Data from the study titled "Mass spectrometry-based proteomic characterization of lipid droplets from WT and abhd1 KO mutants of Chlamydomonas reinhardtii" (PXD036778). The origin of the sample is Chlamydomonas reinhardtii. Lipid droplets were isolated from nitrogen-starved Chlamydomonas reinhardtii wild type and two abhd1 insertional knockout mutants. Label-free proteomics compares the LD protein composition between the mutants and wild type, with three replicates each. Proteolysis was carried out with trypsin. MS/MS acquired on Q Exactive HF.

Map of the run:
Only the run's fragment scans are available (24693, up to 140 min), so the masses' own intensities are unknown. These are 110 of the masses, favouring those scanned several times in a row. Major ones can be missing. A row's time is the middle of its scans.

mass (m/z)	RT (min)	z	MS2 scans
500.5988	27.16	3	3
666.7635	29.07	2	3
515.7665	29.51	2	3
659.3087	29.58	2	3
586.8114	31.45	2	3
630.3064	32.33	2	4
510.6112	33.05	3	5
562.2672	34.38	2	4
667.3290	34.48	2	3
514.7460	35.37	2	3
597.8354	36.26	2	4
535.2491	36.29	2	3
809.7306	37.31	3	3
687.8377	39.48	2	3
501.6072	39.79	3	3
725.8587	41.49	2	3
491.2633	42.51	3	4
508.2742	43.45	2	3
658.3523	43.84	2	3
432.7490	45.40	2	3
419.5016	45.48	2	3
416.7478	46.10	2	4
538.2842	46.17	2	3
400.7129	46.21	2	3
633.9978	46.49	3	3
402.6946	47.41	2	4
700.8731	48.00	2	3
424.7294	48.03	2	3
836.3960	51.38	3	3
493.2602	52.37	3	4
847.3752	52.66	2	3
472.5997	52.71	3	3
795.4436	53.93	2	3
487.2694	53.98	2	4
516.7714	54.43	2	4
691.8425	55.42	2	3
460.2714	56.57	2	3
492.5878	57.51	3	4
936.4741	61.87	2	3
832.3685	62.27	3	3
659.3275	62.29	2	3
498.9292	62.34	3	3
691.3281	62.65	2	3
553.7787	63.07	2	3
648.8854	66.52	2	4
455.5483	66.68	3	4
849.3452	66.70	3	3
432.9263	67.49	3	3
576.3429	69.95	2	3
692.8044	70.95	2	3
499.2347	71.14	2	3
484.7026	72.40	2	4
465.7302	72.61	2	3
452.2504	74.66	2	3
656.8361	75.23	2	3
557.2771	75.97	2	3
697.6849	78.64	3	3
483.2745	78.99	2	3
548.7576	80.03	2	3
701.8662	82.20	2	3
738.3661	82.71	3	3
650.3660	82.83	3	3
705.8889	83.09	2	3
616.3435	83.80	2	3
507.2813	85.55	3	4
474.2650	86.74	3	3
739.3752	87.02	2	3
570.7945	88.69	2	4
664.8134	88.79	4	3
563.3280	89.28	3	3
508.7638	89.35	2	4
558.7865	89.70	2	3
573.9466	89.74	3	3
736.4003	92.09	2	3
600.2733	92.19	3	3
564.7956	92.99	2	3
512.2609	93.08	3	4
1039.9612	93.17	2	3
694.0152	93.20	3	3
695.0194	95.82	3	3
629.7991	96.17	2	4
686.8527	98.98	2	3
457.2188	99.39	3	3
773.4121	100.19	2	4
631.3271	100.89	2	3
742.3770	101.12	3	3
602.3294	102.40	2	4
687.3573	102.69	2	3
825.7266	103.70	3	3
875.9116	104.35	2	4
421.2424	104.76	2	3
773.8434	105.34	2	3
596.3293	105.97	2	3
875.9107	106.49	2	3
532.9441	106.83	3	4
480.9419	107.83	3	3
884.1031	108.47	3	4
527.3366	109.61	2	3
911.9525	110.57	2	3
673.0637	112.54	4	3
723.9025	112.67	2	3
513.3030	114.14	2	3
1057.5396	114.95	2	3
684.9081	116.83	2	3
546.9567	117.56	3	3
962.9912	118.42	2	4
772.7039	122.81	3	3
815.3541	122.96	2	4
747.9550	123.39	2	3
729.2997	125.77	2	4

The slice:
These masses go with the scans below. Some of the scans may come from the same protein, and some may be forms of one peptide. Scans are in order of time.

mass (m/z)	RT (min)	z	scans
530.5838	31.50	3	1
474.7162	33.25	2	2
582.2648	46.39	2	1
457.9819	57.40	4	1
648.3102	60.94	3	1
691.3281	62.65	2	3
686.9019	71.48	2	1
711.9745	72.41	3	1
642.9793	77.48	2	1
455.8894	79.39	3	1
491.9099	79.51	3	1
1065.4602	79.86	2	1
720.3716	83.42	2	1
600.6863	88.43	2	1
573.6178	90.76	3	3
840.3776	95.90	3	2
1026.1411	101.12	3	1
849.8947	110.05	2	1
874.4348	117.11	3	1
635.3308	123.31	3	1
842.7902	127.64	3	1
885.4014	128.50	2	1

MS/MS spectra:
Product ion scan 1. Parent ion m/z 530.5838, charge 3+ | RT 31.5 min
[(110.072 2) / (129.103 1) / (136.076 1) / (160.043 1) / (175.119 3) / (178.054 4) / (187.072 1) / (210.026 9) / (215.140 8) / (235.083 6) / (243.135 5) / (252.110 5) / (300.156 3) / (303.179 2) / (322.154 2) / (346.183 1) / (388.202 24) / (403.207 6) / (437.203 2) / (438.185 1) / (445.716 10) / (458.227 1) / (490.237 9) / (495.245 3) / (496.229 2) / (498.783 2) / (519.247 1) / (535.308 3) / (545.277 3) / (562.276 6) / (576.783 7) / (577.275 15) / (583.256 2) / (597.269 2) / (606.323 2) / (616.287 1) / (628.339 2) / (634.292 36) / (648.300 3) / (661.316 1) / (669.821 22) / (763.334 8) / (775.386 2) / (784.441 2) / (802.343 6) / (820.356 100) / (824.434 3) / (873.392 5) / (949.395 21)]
Assignment: NHWYVN[Deamidated]GRHYSR
Confidence: high, 99%
From: Uncharacterized protein (CHLRE_09g398700v5, A0A2K3DCZ6)
Matched peaks:
mz,ion
110.07,immonium H
136.08,immonium Y
175.12,y1
235.08,b2-NH3
252.11,b2
388.20,y6^2
437.20,y7-NH3^2
438.19,b3
445.72,y7^2
495.25,y8^2
562.28,y4
576.78,y9^2
669.82,y10^2
873.39,y7-NH3

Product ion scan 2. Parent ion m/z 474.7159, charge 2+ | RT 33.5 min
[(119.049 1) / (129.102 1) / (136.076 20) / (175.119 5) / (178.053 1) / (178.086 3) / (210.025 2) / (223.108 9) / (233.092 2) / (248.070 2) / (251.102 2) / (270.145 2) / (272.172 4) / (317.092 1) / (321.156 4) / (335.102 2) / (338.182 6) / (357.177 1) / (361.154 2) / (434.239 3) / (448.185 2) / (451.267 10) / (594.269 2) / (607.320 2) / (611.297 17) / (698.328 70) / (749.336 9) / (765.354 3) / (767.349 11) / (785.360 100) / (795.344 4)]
Assignment: YSSC[Carbamidomethyl]LYR
Confidence: high, 99%
From: Uncharacterized protein (CHLRE_09g398700v5, A0A2K3DCZ6)
Matched peaks:
mz,ion
136.08,immonium Y
175.12,y1
223.11,a2
233.09,b2-H2O
248.07,int SC[Carbamidomethyl]
251.10,b2
317.09,int SSC[Carbamidomethyl]-H2O
321.16,y2-NH3
335.10,int SSC[Carbamidomethyl]
338.18,y2
361.15,int SC[Carbamidomethyl]L
434.24,y3-NH3
448.19,int SSC[Carbamidomethyl]L
451.27,y3
594.27,y4-NH3
611.30,y4
698.33,y5
767.35,y6-H2O
785.36,y6

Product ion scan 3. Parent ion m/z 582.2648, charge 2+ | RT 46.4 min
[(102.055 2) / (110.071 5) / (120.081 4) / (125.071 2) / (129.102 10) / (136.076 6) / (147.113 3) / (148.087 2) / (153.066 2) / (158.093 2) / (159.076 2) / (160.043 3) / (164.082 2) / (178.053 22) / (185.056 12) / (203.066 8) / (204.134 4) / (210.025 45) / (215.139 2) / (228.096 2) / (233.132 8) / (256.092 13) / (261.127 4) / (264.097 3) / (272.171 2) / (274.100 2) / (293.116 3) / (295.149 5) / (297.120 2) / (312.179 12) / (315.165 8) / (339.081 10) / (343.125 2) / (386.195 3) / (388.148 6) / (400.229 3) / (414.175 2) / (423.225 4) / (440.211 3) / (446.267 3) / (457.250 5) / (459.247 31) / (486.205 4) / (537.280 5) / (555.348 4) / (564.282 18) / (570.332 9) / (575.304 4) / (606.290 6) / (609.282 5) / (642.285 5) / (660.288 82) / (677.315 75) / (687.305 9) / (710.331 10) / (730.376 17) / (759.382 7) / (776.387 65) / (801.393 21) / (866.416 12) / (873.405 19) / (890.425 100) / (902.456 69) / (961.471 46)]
Assignment: DSANVW[Dioxidation]FHR
Confidence: fairly high, 90%
From: Uncharacterized protein (CHLRE_09g398700v5, A0A2K3DCZ6)
Matched peaks:
mz,ion
110.07,immonium H
120.08,immonium F
158.09,y1-NH3
159.08,int SA
185.06,b2-H2O
203.07,b2
256.09,b3-H2O
274.10,b3
295.15,y2-NH3
312.18,y2
388.15,b4
459.25,y3
486.21,b8-H2O^2
660.29,y4-NH3
677.32,y4
776.39,y5
873.41,y6-NH3
890.43,y6
961.47,y7

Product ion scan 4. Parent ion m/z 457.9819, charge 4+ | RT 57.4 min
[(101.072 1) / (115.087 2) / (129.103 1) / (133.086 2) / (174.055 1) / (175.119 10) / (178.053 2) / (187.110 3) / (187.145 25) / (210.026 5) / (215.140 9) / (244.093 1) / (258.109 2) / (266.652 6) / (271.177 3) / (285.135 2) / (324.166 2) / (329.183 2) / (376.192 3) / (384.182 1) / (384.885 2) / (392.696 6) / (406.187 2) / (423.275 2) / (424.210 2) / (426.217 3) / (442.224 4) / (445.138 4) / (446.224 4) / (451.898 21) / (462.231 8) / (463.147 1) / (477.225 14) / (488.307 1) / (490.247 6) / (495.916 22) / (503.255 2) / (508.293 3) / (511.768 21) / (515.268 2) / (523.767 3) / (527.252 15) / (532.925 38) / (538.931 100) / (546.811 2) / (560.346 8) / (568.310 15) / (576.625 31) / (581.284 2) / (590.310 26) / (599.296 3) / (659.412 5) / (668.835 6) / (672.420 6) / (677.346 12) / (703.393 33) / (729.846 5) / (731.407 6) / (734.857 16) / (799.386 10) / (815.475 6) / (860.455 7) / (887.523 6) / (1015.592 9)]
Assignment: TLEDW[Dioxidation]LVRHDRNSR
Confidence: medium, 80%
Could also be: another sequence or form, very low, 20%
From: Uncharacterized protein (CHLRE_09g398700v5, A0A2K3DCZ6), if the peptide is right
Matched peaks:
mz,ion
175.12,y1
187.15,a2
215.14,b2
266.65,y4^2
324.17,y5^2
376.19,y3
384.18,y6-NH3^2
384.89,y9^3
392.70,y6^2
445.14,int EDW[Dioxidation]-H2O
462.23,y7-NH3^2
463.15,int EDW[Dioxidation]
495.92,y11^3
511.77,y8-NH3^2
515.27,y4-NH3
538.93,y12^3
568.31,y9-NH3^2
576.63,y13^3
677.35,y10-NH3^2
734.86,y11-NH3^2
799.39,y12-NH3^2

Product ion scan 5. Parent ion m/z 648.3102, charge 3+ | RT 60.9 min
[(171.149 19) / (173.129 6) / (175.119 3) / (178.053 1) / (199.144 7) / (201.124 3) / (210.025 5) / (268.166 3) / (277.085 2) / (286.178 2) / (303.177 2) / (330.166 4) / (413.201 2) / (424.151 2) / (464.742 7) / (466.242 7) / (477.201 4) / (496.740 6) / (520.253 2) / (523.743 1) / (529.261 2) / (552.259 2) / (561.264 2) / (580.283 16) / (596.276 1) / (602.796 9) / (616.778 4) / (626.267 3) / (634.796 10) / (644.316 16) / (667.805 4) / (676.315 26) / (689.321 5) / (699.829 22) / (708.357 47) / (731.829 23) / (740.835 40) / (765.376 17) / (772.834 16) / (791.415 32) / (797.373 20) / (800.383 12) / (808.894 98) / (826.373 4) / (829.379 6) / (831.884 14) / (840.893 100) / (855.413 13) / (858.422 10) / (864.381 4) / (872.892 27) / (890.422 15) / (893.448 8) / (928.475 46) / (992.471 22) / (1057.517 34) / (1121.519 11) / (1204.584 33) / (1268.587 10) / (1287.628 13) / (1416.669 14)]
Assignment: VVSIEM[Oxidation]FEHM[Oxidation]KNYQR
Confidence: high, 99%
From: Uncharacterized protein (CHLRE_09g398700v5, A0A2K3DCZ6)
Matched peaks:
mz,ion
171.15,a2
175.12,y1
199.14,b2
268.17,b3-H2O
286.18,b3
303.18,y2
330.17,int SIE
424.15,int EM[Oxidation]F
464.74,y7-CH4SO^2
466.24,y3
477.20,int SIEM[Oxidation]
496.74,y7^2
529.26,y8-CH4SO^2
552.26,y8-H2O^2
561.26,y8^2
580.28,y4
602.80,y9-CH4SO^2
634.80,y9^2
740.84,y11-CH4SO^2
772.83,y11^2
791.42,y6-CH4SO
797.37,y12-CH4SO^2
829.38,y12^2
840.89,y13-CH4SO^2
855.41,y6
864.38,y13-NH3^2
872.89,y13^2
928.48,y7-CH4SO
992.47,y7
1057.52,y8-CH4SO
1121.52,y8
1204.58,y9-CH4SO
1268.59,y9

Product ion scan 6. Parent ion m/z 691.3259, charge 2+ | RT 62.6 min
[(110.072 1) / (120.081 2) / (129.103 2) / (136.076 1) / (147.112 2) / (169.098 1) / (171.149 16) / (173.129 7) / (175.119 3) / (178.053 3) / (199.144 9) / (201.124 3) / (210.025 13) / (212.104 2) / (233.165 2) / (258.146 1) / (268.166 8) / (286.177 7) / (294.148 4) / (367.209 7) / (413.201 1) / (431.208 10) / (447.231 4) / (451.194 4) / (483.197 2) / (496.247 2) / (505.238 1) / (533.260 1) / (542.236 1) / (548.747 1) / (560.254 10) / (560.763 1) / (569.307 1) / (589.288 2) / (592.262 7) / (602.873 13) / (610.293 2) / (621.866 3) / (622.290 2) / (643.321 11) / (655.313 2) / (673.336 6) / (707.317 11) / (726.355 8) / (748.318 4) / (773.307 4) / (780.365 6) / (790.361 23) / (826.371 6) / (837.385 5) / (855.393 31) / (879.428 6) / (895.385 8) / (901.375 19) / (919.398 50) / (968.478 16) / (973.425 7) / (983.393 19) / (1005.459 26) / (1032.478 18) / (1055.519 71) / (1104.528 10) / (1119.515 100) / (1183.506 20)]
Against scan 5, the neutral mass is about 561.27 Da lighter. Recurring here: scan 5's b2 and b3. Moved by the same mass, divided by the ion's charge: that scan's y6 to 294.15 (y2 here), y7 to 431.21 (y3 here), y8 to 560.25 (y4 here), y9 to 707.32 (y5 here), y12^2 to 548.75 (y8^2 here).
Assignment: VVSIEM[Oxidation]FEHM[Oxidation]K
Confidence: high, 99%
From: Uncharacterized protein (CHLRE_09g398700v5, A0A2K3DCZ6)
Matched peaks:
mz,ion
110.07,immonium H
120.08,immonium F
129.10,y1-H2O
147.11,y1
171.15,a2
199.14,b2
268.17,b3-H2O
286.18,b3
294.15,y2
367.21,y3-CH4SO
431.21,y3
483.20,y7-H2O^2
542.24,y4-H2O
548.75,y8^2
560.25,y4
592.26,y9^2
643.32,y5-CH4SO
707.32,y5
790.36,y6-CH4SO
919.40,y7-CH4SO
983.39,y7
1032.48,y8-CH4SO
1119.52,y9-CH4SO
1183.51,y9

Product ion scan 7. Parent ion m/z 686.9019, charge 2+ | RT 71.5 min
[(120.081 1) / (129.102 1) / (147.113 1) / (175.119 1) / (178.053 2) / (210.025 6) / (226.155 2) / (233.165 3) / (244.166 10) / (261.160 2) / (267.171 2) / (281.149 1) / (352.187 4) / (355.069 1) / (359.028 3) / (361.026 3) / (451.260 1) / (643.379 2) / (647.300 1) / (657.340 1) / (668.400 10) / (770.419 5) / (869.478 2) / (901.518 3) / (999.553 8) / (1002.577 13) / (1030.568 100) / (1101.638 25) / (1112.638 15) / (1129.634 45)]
Assignment: FLLSNRVAEVPK
Confidence: high, 99%
From: Uncharacterized protein (CHLRE_09g398700v5, A0A2K3DCZ6)
Matched peaks:
mz,ion
120.08,immonium F
129.10,y1-H2O
147.11,y1
226.16,y2-H2O
233.17,a2
244.17,y2
261.16,b2
451.26,b8^2
901.52,b8
999.55,y9
1002.58,a9
1030.57,b9
1101.64,a10
1112.64,y10
1129.63,b10

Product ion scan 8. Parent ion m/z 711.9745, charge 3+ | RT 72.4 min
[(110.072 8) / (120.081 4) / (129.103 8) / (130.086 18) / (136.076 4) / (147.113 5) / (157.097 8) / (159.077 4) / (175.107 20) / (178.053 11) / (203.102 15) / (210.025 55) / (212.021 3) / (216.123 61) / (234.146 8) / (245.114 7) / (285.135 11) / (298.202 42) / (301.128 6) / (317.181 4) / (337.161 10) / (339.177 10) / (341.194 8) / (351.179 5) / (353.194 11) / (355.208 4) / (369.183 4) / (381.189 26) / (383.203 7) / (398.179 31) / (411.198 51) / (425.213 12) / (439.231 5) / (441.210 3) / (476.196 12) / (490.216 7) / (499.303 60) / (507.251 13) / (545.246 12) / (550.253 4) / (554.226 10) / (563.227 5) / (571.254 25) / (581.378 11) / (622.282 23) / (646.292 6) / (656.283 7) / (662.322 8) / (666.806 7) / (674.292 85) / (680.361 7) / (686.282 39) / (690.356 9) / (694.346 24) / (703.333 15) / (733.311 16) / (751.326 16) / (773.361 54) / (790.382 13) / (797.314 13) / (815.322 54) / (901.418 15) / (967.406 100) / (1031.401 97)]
Assignment: TTPYHFEVQSEEDW[Trp->Kynurenin]M[Oxidation]SK
Confidence: low, 40%
Could also be: another sequence or form, low, 60%
From: Uncharacterized protein (CHLRE_09g398700v5, A0A2K3DCZ6), if the peptide is right
Matched peaks:
mz,ion
110.07,immonium H
120.08,immonium F
129.10,y1-H2O
130.09,y1-NH3
136.08,immonium Y
147.11,y1
175.11,a2
203.10,b2
234.15,y2
317.18,y3-CH4SO
398.18,int PYH
554.23,y4-NH3
571.25,y4
622.28,y5-CH4SO
674.29,int PYHFE
686.28,y5
751.33,y6-CH4SO
773.36,int PYHFEV
797.31,y6-H2O
815.32,y6
967.41,y8-CH4SO
1031.40,y8

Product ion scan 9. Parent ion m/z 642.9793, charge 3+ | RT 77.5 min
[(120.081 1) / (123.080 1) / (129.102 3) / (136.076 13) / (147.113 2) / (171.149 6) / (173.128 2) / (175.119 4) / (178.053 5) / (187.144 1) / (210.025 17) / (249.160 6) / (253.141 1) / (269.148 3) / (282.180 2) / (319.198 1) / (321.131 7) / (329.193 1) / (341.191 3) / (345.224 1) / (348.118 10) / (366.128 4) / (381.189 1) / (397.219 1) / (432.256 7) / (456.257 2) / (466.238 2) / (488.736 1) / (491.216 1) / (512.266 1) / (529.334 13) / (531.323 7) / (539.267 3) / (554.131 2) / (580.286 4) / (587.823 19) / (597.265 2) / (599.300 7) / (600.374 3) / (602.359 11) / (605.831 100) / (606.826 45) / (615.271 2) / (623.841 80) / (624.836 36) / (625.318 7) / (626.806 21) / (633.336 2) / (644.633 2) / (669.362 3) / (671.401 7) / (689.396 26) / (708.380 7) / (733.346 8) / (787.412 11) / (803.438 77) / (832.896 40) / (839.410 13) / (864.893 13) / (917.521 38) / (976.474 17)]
Relative to scan 5, the neutral mass is about 15.99 Da lighter. Recurring here: scan 5's y1, y3 and y4. Shifted by that mass, divided by the ion's charge: scan 5's y6 to 839.41, y7 to 976.47, y7^2 to 488.74, y9^2 to 626.81, y13^2 to 864.89.
Assignment: VVSIEM[Oxidation]FEHMKNYQR
Confidence: fairly high, 90%
From: Uncharacterized protein (CHLRE_09g398700v5, A0A2K3DCZ6)
Matched peaks:
mz,ion
120.08,immonium F
136.08,immonium Y
171.15,a2
175.12,y1
466.24,y3
488.74,y7^2
580.29,y4
626.81,y9^2
708.38,y5
832.90,y13-CH4SO^2
839.41,y6
864.89,y13^2
976.47,y7

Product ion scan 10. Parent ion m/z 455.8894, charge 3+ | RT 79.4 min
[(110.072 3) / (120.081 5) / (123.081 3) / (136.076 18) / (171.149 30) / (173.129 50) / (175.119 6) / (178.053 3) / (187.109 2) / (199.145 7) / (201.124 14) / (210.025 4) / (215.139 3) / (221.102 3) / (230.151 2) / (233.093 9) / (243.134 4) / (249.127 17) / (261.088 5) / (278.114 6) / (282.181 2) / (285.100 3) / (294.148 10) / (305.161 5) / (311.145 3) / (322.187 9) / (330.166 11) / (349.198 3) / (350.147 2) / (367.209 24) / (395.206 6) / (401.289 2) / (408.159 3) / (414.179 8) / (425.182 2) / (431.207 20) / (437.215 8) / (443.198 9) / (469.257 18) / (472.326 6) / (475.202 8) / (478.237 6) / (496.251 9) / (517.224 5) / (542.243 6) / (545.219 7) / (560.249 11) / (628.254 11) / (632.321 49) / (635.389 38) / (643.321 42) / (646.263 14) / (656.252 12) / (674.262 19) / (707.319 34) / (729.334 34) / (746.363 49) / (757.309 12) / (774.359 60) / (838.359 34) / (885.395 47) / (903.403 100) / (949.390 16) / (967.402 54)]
Compared with scan 6, the neutral mass is about 15.99 Da lighter. The peaks in common include that scan's b2, y2, y3, y4 and y5. Shifted by that mass: that scan's y7 to 967.40.
Assignment: VVSIEMFEHM[Oxidation]K
Confidence: high, 99%
From: Uncharacterized protein (CHLRE_09g398700v5, A0A2K3DCZ6)
Matched peaks:
mz,ion
110.07,immonium H
120.08,immonium F
171.15,a2
199.15,b2
230.15,y2-CH4SO
294.15,y2
330.17,int SIE
367.21,y3-CH4SO
408.16,int EMF
414.18,y3-NH3
431.21,y3
475.20,y7-H2O^2
496.25,y4-CH4SO
542.24,y4-H2O
545.22,int MFEH
560.25,y4
643.32,y5-CH4SO
707.32,y5
774.36,y6-CH4SO
838.36,y6
903.40,y7-CH4SO
949.39,y7-H2O
967.40,y7

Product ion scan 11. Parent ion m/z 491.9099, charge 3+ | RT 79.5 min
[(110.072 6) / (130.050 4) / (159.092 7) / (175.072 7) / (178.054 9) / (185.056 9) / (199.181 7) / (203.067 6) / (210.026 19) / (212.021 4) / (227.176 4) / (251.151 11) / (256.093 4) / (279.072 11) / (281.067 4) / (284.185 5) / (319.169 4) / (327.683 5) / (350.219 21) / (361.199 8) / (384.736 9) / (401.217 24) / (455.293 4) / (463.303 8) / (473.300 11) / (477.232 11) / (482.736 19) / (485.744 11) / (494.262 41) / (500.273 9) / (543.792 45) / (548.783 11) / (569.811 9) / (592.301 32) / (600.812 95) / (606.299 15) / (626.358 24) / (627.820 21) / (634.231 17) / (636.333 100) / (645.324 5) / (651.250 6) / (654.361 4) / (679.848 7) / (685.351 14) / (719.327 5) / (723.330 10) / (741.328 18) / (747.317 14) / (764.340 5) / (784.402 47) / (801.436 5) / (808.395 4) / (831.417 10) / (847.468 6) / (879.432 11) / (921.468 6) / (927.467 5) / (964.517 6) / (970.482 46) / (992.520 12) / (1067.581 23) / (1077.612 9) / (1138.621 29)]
Assignment: DSANVWFHRWR
Confidence: high, 99%
From: Uncharacterized protein (CHLRE_09g398700v5, A0A2K3DCZ6)
Matched peaks:
mz,ion
110.07,immonium H
159.09,immonium W
175.07,a2
185.06,b2-H2O
203.07,b2
256.09,b3-H2O
319.17,y4-NH3^2
327.68,y4^2
361.20,y2
401.22,y5^2
485.74,y6-NH3^2
494.26,y6^2
500.27,y3-NH3
543.79,y7^2
592.30,y8-NH3^2
600.81,y8^2
627.82,y9-NH3^2
636.33,y9^2
654.36,y4
679.85,y10^2
784.40,y5-NH3
801.44,y5
970.48,y6-NH3

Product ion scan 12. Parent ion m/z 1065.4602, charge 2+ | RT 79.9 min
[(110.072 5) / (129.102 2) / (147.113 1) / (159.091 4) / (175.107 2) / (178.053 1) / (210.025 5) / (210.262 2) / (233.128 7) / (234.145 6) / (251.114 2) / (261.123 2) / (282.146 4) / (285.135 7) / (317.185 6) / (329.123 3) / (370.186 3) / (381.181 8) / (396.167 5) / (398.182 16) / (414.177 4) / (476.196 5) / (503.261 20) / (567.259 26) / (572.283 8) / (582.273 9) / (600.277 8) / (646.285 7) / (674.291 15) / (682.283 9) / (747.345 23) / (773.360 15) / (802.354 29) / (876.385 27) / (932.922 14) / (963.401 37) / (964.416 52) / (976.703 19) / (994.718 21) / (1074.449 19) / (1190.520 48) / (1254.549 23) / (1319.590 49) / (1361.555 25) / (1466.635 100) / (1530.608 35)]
Assignment: TTPYHFEVQSEEDWM[Oxidation]SK
Confidence: high, 99%
From: Uncharacterized protein (CHLRE_09g398700v5, A0A2K3DCZ6)
Matched peaks:
mz,ion
110.07,immonium H
129.10,y1-H2O
147.11,y1
159.09,immonium W
175.11,a2
234.15,y2
282.15,b3-H2O
381.18,y3
396.17,int HFE-H2O
398.18,int PYH
414.18,int HFE
503.26,y4-CH4SO
567.26,y4
572.28,a5
600.28,b5
674.29,int PYHFE
682.28,y5
747.35,b6
773.36,int PYHFEV
876.39,b7
963.40,y8-CH4SO
964.42,y15^2
1319.59,b11
1466.64,y12-CH4SO

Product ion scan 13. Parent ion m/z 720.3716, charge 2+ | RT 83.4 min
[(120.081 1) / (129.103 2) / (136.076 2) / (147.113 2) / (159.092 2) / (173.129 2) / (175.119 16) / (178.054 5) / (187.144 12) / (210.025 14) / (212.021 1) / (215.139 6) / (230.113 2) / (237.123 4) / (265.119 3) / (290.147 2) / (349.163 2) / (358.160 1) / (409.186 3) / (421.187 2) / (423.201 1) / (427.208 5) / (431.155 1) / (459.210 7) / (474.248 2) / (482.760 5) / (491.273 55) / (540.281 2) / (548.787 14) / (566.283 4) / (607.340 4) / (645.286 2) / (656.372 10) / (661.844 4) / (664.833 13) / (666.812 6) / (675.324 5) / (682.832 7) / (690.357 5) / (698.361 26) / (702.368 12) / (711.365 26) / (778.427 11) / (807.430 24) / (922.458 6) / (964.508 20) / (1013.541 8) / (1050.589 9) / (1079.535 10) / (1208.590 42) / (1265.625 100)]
Assignment: TLEDWLVRHDR
Confidence: high, 99%
From: Uncharacterized protein (CHLRE_09g398700v5, A0A2K3DCZ6)
Matched peaks:
mz,ion
159.09,immonium W
175.12,y1
187.14,a2
215.14,b2
290.15,y2
358.16,int LED
427.21,y3
431.16,int EDW
459.21,b4
482.76,y7-NH3^2
491.27,y7^2
548.79,y8^2
566.28,y4-NH3
645.29,b5
711.37,precursor-H2O^2
778.43,y6-NH3
964.51,y7-NH3
1013.54,b8
1079.54,y8-NH3
1208.59,y9-NH3
1265.63,b10

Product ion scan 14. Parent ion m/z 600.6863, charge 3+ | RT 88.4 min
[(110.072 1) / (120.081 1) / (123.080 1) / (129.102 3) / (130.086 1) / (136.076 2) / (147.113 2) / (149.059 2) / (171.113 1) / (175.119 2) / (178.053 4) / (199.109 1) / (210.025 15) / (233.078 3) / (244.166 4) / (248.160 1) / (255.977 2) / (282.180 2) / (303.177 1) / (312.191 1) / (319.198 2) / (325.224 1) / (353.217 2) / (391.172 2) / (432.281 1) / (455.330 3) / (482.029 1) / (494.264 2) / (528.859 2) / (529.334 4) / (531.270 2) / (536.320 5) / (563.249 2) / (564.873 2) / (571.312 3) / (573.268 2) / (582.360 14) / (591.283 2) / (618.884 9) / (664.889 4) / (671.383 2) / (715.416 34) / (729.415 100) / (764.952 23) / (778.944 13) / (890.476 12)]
Relative to scan 7, the neutral mass is about 427.25 Da heavier. Recurring here: that scan's y1 and y2. Moved by the same mass, divided by the ion's charge: that scan's b8^2 to 664.89 (b12^2 here).
Assignment: TGIRFLLSNRVAEVPK
Confidence: fairly high, 90%
From: Uncharacterized protein (CHLRE_09g398700v5, A0A2K3DCZ6)
Matched peaks:
mz,ion
120.08,immonium F
129.10,y1-H2O
130.09,y1-NH3
147.11,y1
171.11,int GI
244.17,y2
325.22,y3-H2O
664.89,b12^2
671.38,b6-NH3
729.42,b13^2
764.95,y13^2
778.94,b14^2

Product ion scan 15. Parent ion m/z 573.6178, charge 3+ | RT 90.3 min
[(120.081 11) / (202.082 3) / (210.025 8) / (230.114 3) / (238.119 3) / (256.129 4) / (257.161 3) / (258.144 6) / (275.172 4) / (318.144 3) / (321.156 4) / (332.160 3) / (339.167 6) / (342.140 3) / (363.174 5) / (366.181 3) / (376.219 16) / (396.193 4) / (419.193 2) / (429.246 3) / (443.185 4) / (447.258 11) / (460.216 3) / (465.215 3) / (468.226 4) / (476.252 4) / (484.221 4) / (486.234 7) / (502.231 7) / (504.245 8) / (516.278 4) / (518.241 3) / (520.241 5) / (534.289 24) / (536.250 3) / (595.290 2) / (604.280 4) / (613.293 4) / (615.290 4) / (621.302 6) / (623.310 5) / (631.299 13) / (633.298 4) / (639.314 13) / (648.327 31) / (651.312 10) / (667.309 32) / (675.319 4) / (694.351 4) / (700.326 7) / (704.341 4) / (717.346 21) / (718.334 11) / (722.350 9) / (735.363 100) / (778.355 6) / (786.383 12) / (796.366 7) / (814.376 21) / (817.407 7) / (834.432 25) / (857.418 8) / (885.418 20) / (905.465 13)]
Assignment: YPASTFFAVSNSATQK
Confidence: high, 99%
From: Uncharacterized protein (CHLRE_09g398700v5, A0A2K3DCZ6)
Matched peaks:
mz,ion
120.08,immonium F
202.08,int SN
230.11,int TQ
238.12,int PAS-H2O
256.13,int PAS
257.16,y2-H2O
258.14,y2-NH3
275.17,y2
332.16,b3
366.18,int FFA
376.22,y3
396.19,int TFF
419.19,b4
429.25,y4-H2O
447.26,y4
502.23,b5-H2O
504.25,int PASTF
516.28,y5-H2O
520.24,b5
534.29,y5
631.30,y6-NH3
639.31,a6
648.33,y6
651.31,int PASTFF
667.31,b6
694.35,y13^2
717.35,y7-H2O
718.33,y7-NH3
735.36,y7
786.38,a7
796.37,b7-H2O
814.38,b7
817.41,y8-NH3
834.43,y8
857.42,a8
885.42,b8
905.47,y9

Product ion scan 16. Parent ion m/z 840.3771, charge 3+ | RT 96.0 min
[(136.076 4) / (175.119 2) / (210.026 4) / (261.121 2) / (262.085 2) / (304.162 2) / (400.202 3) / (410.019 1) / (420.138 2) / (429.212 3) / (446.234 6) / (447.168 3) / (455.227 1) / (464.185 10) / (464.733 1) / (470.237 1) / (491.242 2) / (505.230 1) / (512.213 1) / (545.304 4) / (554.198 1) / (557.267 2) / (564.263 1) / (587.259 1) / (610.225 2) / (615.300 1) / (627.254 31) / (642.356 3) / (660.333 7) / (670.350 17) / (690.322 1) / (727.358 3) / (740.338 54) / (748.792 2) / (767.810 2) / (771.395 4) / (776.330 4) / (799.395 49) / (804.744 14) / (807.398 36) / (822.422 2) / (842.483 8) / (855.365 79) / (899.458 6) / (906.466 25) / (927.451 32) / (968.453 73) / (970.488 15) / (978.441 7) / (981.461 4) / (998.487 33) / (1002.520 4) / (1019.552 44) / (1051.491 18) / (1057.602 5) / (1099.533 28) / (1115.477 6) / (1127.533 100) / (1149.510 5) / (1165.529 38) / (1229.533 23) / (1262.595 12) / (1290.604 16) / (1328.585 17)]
Assignment: SPRESLEQAEYNM[Oxidation]LDLYC[Carbamidomethyl]ER
Confidence: high, 99%
From: Uncharacterized protein (CHLRE_09g398700v5, A0A2K3DCZ6)
Matched peaks:
mz,ion
136.08,immonium Y
175.12,y1
262.09,int NM[Oxidation]
304.16,y2
400.20,b7^2
447.17,y3-NH3
455.23,b8-H2O^2
464.19,y3
470.24,b4
491.24,b9-NH3^2
557.27,b5
564.26,b10^2
610.23,y4-NH3
627.25,y4
642.36,a6
670.35,b6
740.34,y5
771.40,a7
776.33,b13^2
799.40,b7
855.37,y6
899.46,a8
927.45,b8
968.45,y7
970.49,a9
981.46,b9-NH3
998.49,b9
1051.49,y8-CH4SO
1099.53,a10
1115.48,y8
1127.53,b10
1165.53,y9-CH4SO
1229.53,y9
1262.60,a11
1290.60,b11
1328.59,y10-CH4SO

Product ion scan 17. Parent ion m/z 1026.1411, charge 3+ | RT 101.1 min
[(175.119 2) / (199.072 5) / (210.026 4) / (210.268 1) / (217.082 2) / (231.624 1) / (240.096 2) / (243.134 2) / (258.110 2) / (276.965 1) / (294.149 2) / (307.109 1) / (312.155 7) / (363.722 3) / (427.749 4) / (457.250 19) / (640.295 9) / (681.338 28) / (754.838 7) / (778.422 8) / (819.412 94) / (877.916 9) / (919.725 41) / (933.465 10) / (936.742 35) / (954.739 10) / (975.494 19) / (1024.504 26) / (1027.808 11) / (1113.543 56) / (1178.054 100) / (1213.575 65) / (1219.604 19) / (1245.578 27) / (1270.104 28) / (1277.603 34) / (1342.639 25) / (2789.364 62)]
Assignment: ESLEQAEYNM[Oxidation]LDLYC[Trioxidation]ERAQLRPGQR
Confidence: very low, 35%
Could also be: another sequence or form, medium, 65%
From: Uncharacterized protein (CHLRE_09g398700v5, A0A2K3DCZ6), if the peptide is right
Matched peaks:
mz,ion
175.12,y1
199.07,b2-H2O
217.08,b2
312.16,b3-H2O
363.72,y6^2
427.75,y7^2
457.25,y4
640.30,b6-H2O
681.34,y11^2
819.41,y13^2
933.47,y15^2
1213.58,y20-CH4SO^2
1245.58,y20^2

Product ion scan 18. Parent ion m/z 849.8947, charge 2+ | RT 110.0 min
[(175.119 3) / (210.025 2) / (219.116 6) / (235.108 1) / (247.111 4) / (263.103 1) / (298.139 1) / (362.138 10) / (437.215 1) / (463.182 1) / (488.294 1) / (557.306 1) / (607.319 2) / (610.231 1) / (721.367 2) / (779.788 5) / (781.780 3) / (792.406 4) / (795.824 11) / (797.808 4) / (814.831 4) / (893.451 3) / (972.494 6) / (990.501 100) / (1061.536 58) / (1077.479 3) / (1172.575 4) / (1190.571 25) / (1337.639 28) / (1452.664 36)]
Assignment: M[Oxidation]VDFEAPTANGLFDR
Confidence: high, 99%
From: Uncharacterized protein (CHLRE_09g398700v5, A0A2K3DCZ6)
Matched peaks:
mz,ion
175.12,y1
219.12,a2
235.11,int DF-CO
247.11,b2
263.10,int DF
298.14,b3-CH4SO
362.14,b3
437.22,y3
463.18,int DFEA
607.32,y5
721.37,y6
792.41,y7
893.45,y8
972.49,y9-H2O
990.50,y9
1061.54,y10
1172.58,y11-H2O
1190.57,y11
1337.64,y12
1452.66,y13

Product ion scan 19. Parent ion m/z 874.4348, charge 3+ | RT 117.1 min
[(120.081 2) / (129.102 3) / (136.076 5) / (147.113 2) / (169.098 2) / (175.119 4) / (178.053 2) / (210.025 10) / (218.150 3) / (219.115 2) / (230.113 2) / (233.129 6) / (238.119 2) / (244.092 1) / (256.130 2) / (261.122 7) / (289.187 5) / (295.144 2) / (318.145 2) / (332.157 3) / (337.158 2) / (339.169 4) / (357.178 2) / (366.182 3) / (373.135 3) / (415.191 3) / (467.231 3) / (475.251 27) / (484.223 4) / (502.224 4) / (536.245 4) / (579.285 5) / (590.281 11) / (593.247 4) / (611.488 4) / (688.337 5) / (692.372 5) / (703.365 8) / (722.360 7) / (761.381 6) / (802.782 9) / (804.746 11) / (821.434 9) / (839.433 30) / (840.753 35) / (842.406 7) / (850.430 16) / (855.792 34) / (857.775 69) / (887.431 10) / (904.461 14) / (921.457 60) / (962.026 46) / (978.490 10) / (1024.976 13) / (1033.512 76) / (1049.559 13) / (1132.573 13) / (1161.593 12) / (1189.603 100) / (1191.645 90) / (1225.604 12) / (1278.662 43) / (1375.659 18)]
Assignment: YPASTFFAVSNSATQKAFIDGEAAK
Confidence: high, 99%
From: Uncharacterized protein (CHLRE_09g398700v5, A0A2K3DCZ6)
Matched peaks:
mz,ion
120.08,immonium F
129.10,y1-H2O
136.08,immonium Y
147.11,y1
218.15,y2
233.13,a2
238.12,int PAS-H2O
256.13,int PAS
261.12,b2
289.19,y3
332.16,b3
357.18,int PAST
366.18,int FFA
467.23,int TFFA
475.25,y5
502.22,b5-H2O
590.28,y6
703.37,y7
842.41,b16-NH3^2
850.43,y8
904.46,y18^2
921.46,y9
1049.56,y10
1278.66,y12
Looks chimeric with: GGEEWGVGHFLFEQR [z=2] - y1 175.12, b3 244.09, b4 373.14, y4 579.29, y5 692.37, y10 1189.60

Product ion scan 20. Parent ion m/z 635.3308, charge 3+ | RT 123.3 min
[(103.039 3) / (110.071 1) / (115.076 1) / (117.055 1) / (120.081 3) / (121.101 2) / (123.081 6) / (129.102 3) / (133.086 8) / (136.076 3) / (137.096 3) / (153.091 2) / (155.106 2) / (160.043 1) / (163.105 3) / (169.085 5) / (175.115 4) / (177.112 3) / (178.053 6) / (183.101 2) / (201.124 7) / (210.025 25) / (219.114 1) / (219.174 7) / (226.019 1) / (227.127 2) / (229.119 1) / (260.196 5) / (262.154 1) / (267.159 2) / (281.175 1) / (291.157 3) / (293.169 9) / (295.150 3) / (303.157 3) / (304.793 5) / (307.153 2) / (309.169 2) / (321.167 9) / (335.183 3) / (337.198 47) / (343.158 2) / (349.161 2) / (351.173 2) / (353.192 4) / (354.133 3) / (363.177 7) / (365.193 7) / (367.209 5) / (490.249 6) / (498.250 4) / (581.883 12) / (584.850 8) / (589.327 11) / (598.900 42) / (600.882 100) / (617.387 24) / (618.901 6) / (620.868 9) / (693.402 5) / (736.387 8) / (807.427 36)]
Assignment: DLNGQLQQTVAFVN[Deamidated]DLK
Confidence: fairly high, 85%
Could also be: another sequence or form, very low, 15%
From: Uncharacterized protein (CHLRE_09g398700v5, A0A2K3DCZ6)
Matched peaks:
mz,ion
120.08,immonium F
129.10,y1-H2O
201.12,a2
229.12,b2
260.20,y2
343.16,b3
490.25,y4
589.33,y5
736.39,y6
807.43,y7

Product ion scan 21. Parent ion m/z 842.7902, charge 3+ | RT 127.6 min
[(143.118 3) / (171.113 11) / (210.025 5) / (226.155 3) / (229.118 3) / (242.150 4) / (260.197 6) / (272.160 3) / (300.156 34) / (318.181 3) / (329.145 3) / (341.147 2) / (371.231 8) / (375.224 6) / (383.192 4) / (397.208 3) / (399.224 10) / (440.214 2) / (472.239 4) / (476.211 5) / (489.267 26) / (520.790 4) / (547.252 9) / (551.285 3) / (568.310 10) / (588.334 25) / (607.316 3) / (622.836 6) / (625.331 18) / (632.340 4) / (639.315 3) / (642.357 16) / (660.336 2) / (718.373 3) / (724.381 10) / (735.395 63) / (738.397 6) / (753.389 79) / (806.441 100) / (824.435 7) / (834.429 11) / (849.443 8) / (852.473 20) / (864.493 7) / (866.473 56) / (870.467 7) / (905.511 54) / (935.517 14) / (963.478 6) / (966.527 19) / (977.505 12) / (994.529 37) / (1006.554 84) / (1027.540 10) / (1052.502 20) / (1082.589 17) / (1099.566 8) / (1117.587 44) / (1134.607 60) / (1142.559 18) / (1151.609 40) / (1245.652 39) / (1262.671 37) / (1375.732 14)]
Assignment: VAEVPKDLNGQLQQTVAFVNDLK
Confidence: high, 99%
From: Uncharacterized protein (CHLRE_09g398700v5, A0A2K3DCZ6)
Matched peaks:
mz,ion
143.12,a2
171.11,b2
226.16,int PK
229.12,int EV
242.15,int QL
260.20,y2
272.16,a3
300.16,b3
318.18,int VAF
329.15,int VND
371.23,a4
375.22,y3
397.21,int AEVP
399.22,b4
472.24,y4-NH3
476.21,int FVND
489.27,y4
568.31,int PKDLN
588.33,y5
622.84,y11-H2O^2
625.33,int PKDLNG
718.37,y6-NH3
735.40,y6
806.44,y7
852.47,b8
905.51,y8
966.53,b9
1006.55,y9
1117.59,y10-NH3
1134.61,y10
1151.61,b11
1245.65,y11-NH3
1262.67,y11

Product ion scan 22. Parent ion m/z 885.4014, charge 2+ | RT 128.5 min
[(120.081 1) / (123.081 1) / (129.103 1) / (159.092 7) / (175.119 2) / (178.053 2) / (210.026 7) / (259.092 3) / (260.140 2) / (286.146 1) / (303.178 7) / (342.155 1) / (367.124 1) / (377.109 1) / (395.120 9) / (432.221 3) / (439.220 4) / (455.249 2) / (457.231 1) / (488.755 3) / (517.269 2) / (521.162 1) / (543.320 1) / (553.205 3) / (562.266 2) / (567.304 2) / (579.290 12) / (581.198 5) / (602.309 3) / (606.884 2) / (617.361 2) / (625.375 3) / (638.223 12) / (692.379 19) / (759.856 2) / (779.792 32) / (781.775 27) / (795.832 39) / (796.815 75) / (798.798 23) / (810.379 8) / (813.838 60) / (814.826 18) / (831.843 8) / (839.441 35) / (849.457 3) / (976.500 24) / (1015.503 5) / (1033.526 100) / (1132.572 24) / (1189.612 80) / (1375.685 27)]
Assignment: GGEEWGVGHFLFEQR with a sodium ion in place of a proton (+21.982 Da); the site is not settled
Confidence: fairly high, 90%
From: Uncharacterized protein (CHLRE_09g398700v5, A0A2K3DCZ6)
Matched peaks:
mz,ion
120.08,immonium F
159.09,immonium W
175.12,y1
303.18,y2
342.16,int GHF
367.12,a4
377.11,b4-H2O
395.12,b4
432.22,y3
488.76,y7^2
517.27,y8^2
553.21,a5
562.27,y4-NH3
579.29,y4
581.20,b5
638.22,b6
692.38,y5
839.44,y6
976.50,y7
1015.50,y8-H2O
1033.53,y8
1189.61,y10
1375.69,y11

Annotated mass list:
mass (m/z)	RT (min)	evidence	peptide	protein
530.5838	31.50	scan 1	NHWYVN[Deamidated]GRHYSR	Uncharacterized protein (A0A2K3DCZ6)
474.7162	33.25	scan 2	YSSC[Carbamidomethyl]LYR	Uncharacterized protein (A0A2K3DCZ6)
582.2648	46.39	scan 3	DSANVW[Dioxidation]FHR	Uncharacterized protein (A0A2K3DCZ6)
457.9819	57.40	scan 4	TLEDW[Dioxidation]LVRHDRNSR (uncertain)	Uncharacterized protein (A0A2K3DCZ6), if the peptide is right
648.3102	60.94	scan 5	VVSIEM[Oxidation]FEHM[Oxidation]KNYQR	Uncharacterized protein (A0A2K3DCZ6)
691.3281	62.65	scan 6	VVSIEM[Oxidation]FEHM[Oxidation]K	Uncharacterized protein (A0A2K3DCZ6)
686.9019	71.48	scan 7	FLLSNRVAEVPK	Uncharacterized protein (A0A2K3DCZ6)
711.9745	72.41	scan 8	TTPYHFEVQSEEDW[Trp->Kynurenin]M[Oxidation]SK (only a guess)	Uncharacterized protein (A0A2K3DCZ6), if the peptide is right
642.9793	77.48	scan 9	VVSIEM[Oxidation]FEHMKNYQR	Uncharacterized protein (A0A2K3DCZ6)
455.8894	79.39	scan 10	VVSIEMFEHM[Oxidation]K	Uncharacterized protein (A0A2K3DCZ6)
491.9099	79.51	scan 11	DSANVWFHRWR	Uncharacterized protein (A0A2K3DCZ6)
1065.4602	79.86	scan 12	TTPYHFEVQSEEDWM[Oxidation]SK	Uncharacterized protein (A0A2K3DCZ6)
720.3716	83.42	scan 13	TLEDWLVRHDR	Uncharacterized protein (A0A2K3DCZ6)
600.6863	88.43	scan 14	TGIRFLLSNRVAEVPK	Uncharacterized protein (A0A2K3DCZ6)
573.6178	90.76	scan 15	YPASTFFAVSNSATQK	Uncharacterized protein (A0A2K3DCZ6)
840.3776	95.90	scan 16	SPRESLEQAEYNM[Oxidation]LDLYC[Carbamidomethyl]ER	Uncharacterized protein (A0A2K3DCZ6)
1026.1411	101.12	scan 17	ESLEQAEYNM[Oxidation]LDLYC[Trioxidation]ERAQLRPGQR (only a guess)	Uncharacterized protein (A0A2K3DCZ6), if the peptide is right
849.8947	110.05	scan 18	M[Oxidation]VDFEAPTANGLFDR	Uncharacterized protein (A0A2K3DCZ6)
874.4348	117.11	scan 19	YPASTFFAVSNSATQKAFIDGEAAK	Uncharacterized protein (A0A2K3DCZ6)
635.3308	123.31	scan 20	DLNGQLQQTVAFVN[Deamidated]DLK	Uncharacterized protein (A0A2K3DCZ6)
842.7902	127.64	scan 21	VAEVPKDLNGQLQQTVAFVNDLK	Uncharacterized protein (A0A2K3DCZ6)
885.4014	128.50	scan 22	GGEEWGVGHFLFEQR + a sodium ion in place of a proton (+21.982 Da) (site open)	Uncharacterized protein (A0A2K3DCZ6)

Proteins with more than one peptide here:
- Scans 1, 2, 3, 5, 6, 7, 9, 10, 11, 12, 13, 14, 15, 16, 18, 19, 20, 21 and 22: 17 peptides of Uncharacterized protein (CHLRE_09g398700v5, A0A2K3DCZ6). These scans cover residues 42-74, 107-133, 160-184, 197-226, 250-266, 291-313, 331-341 and 355-369 of its 370 residues. Scans 4, 8 and 17 may belong here too.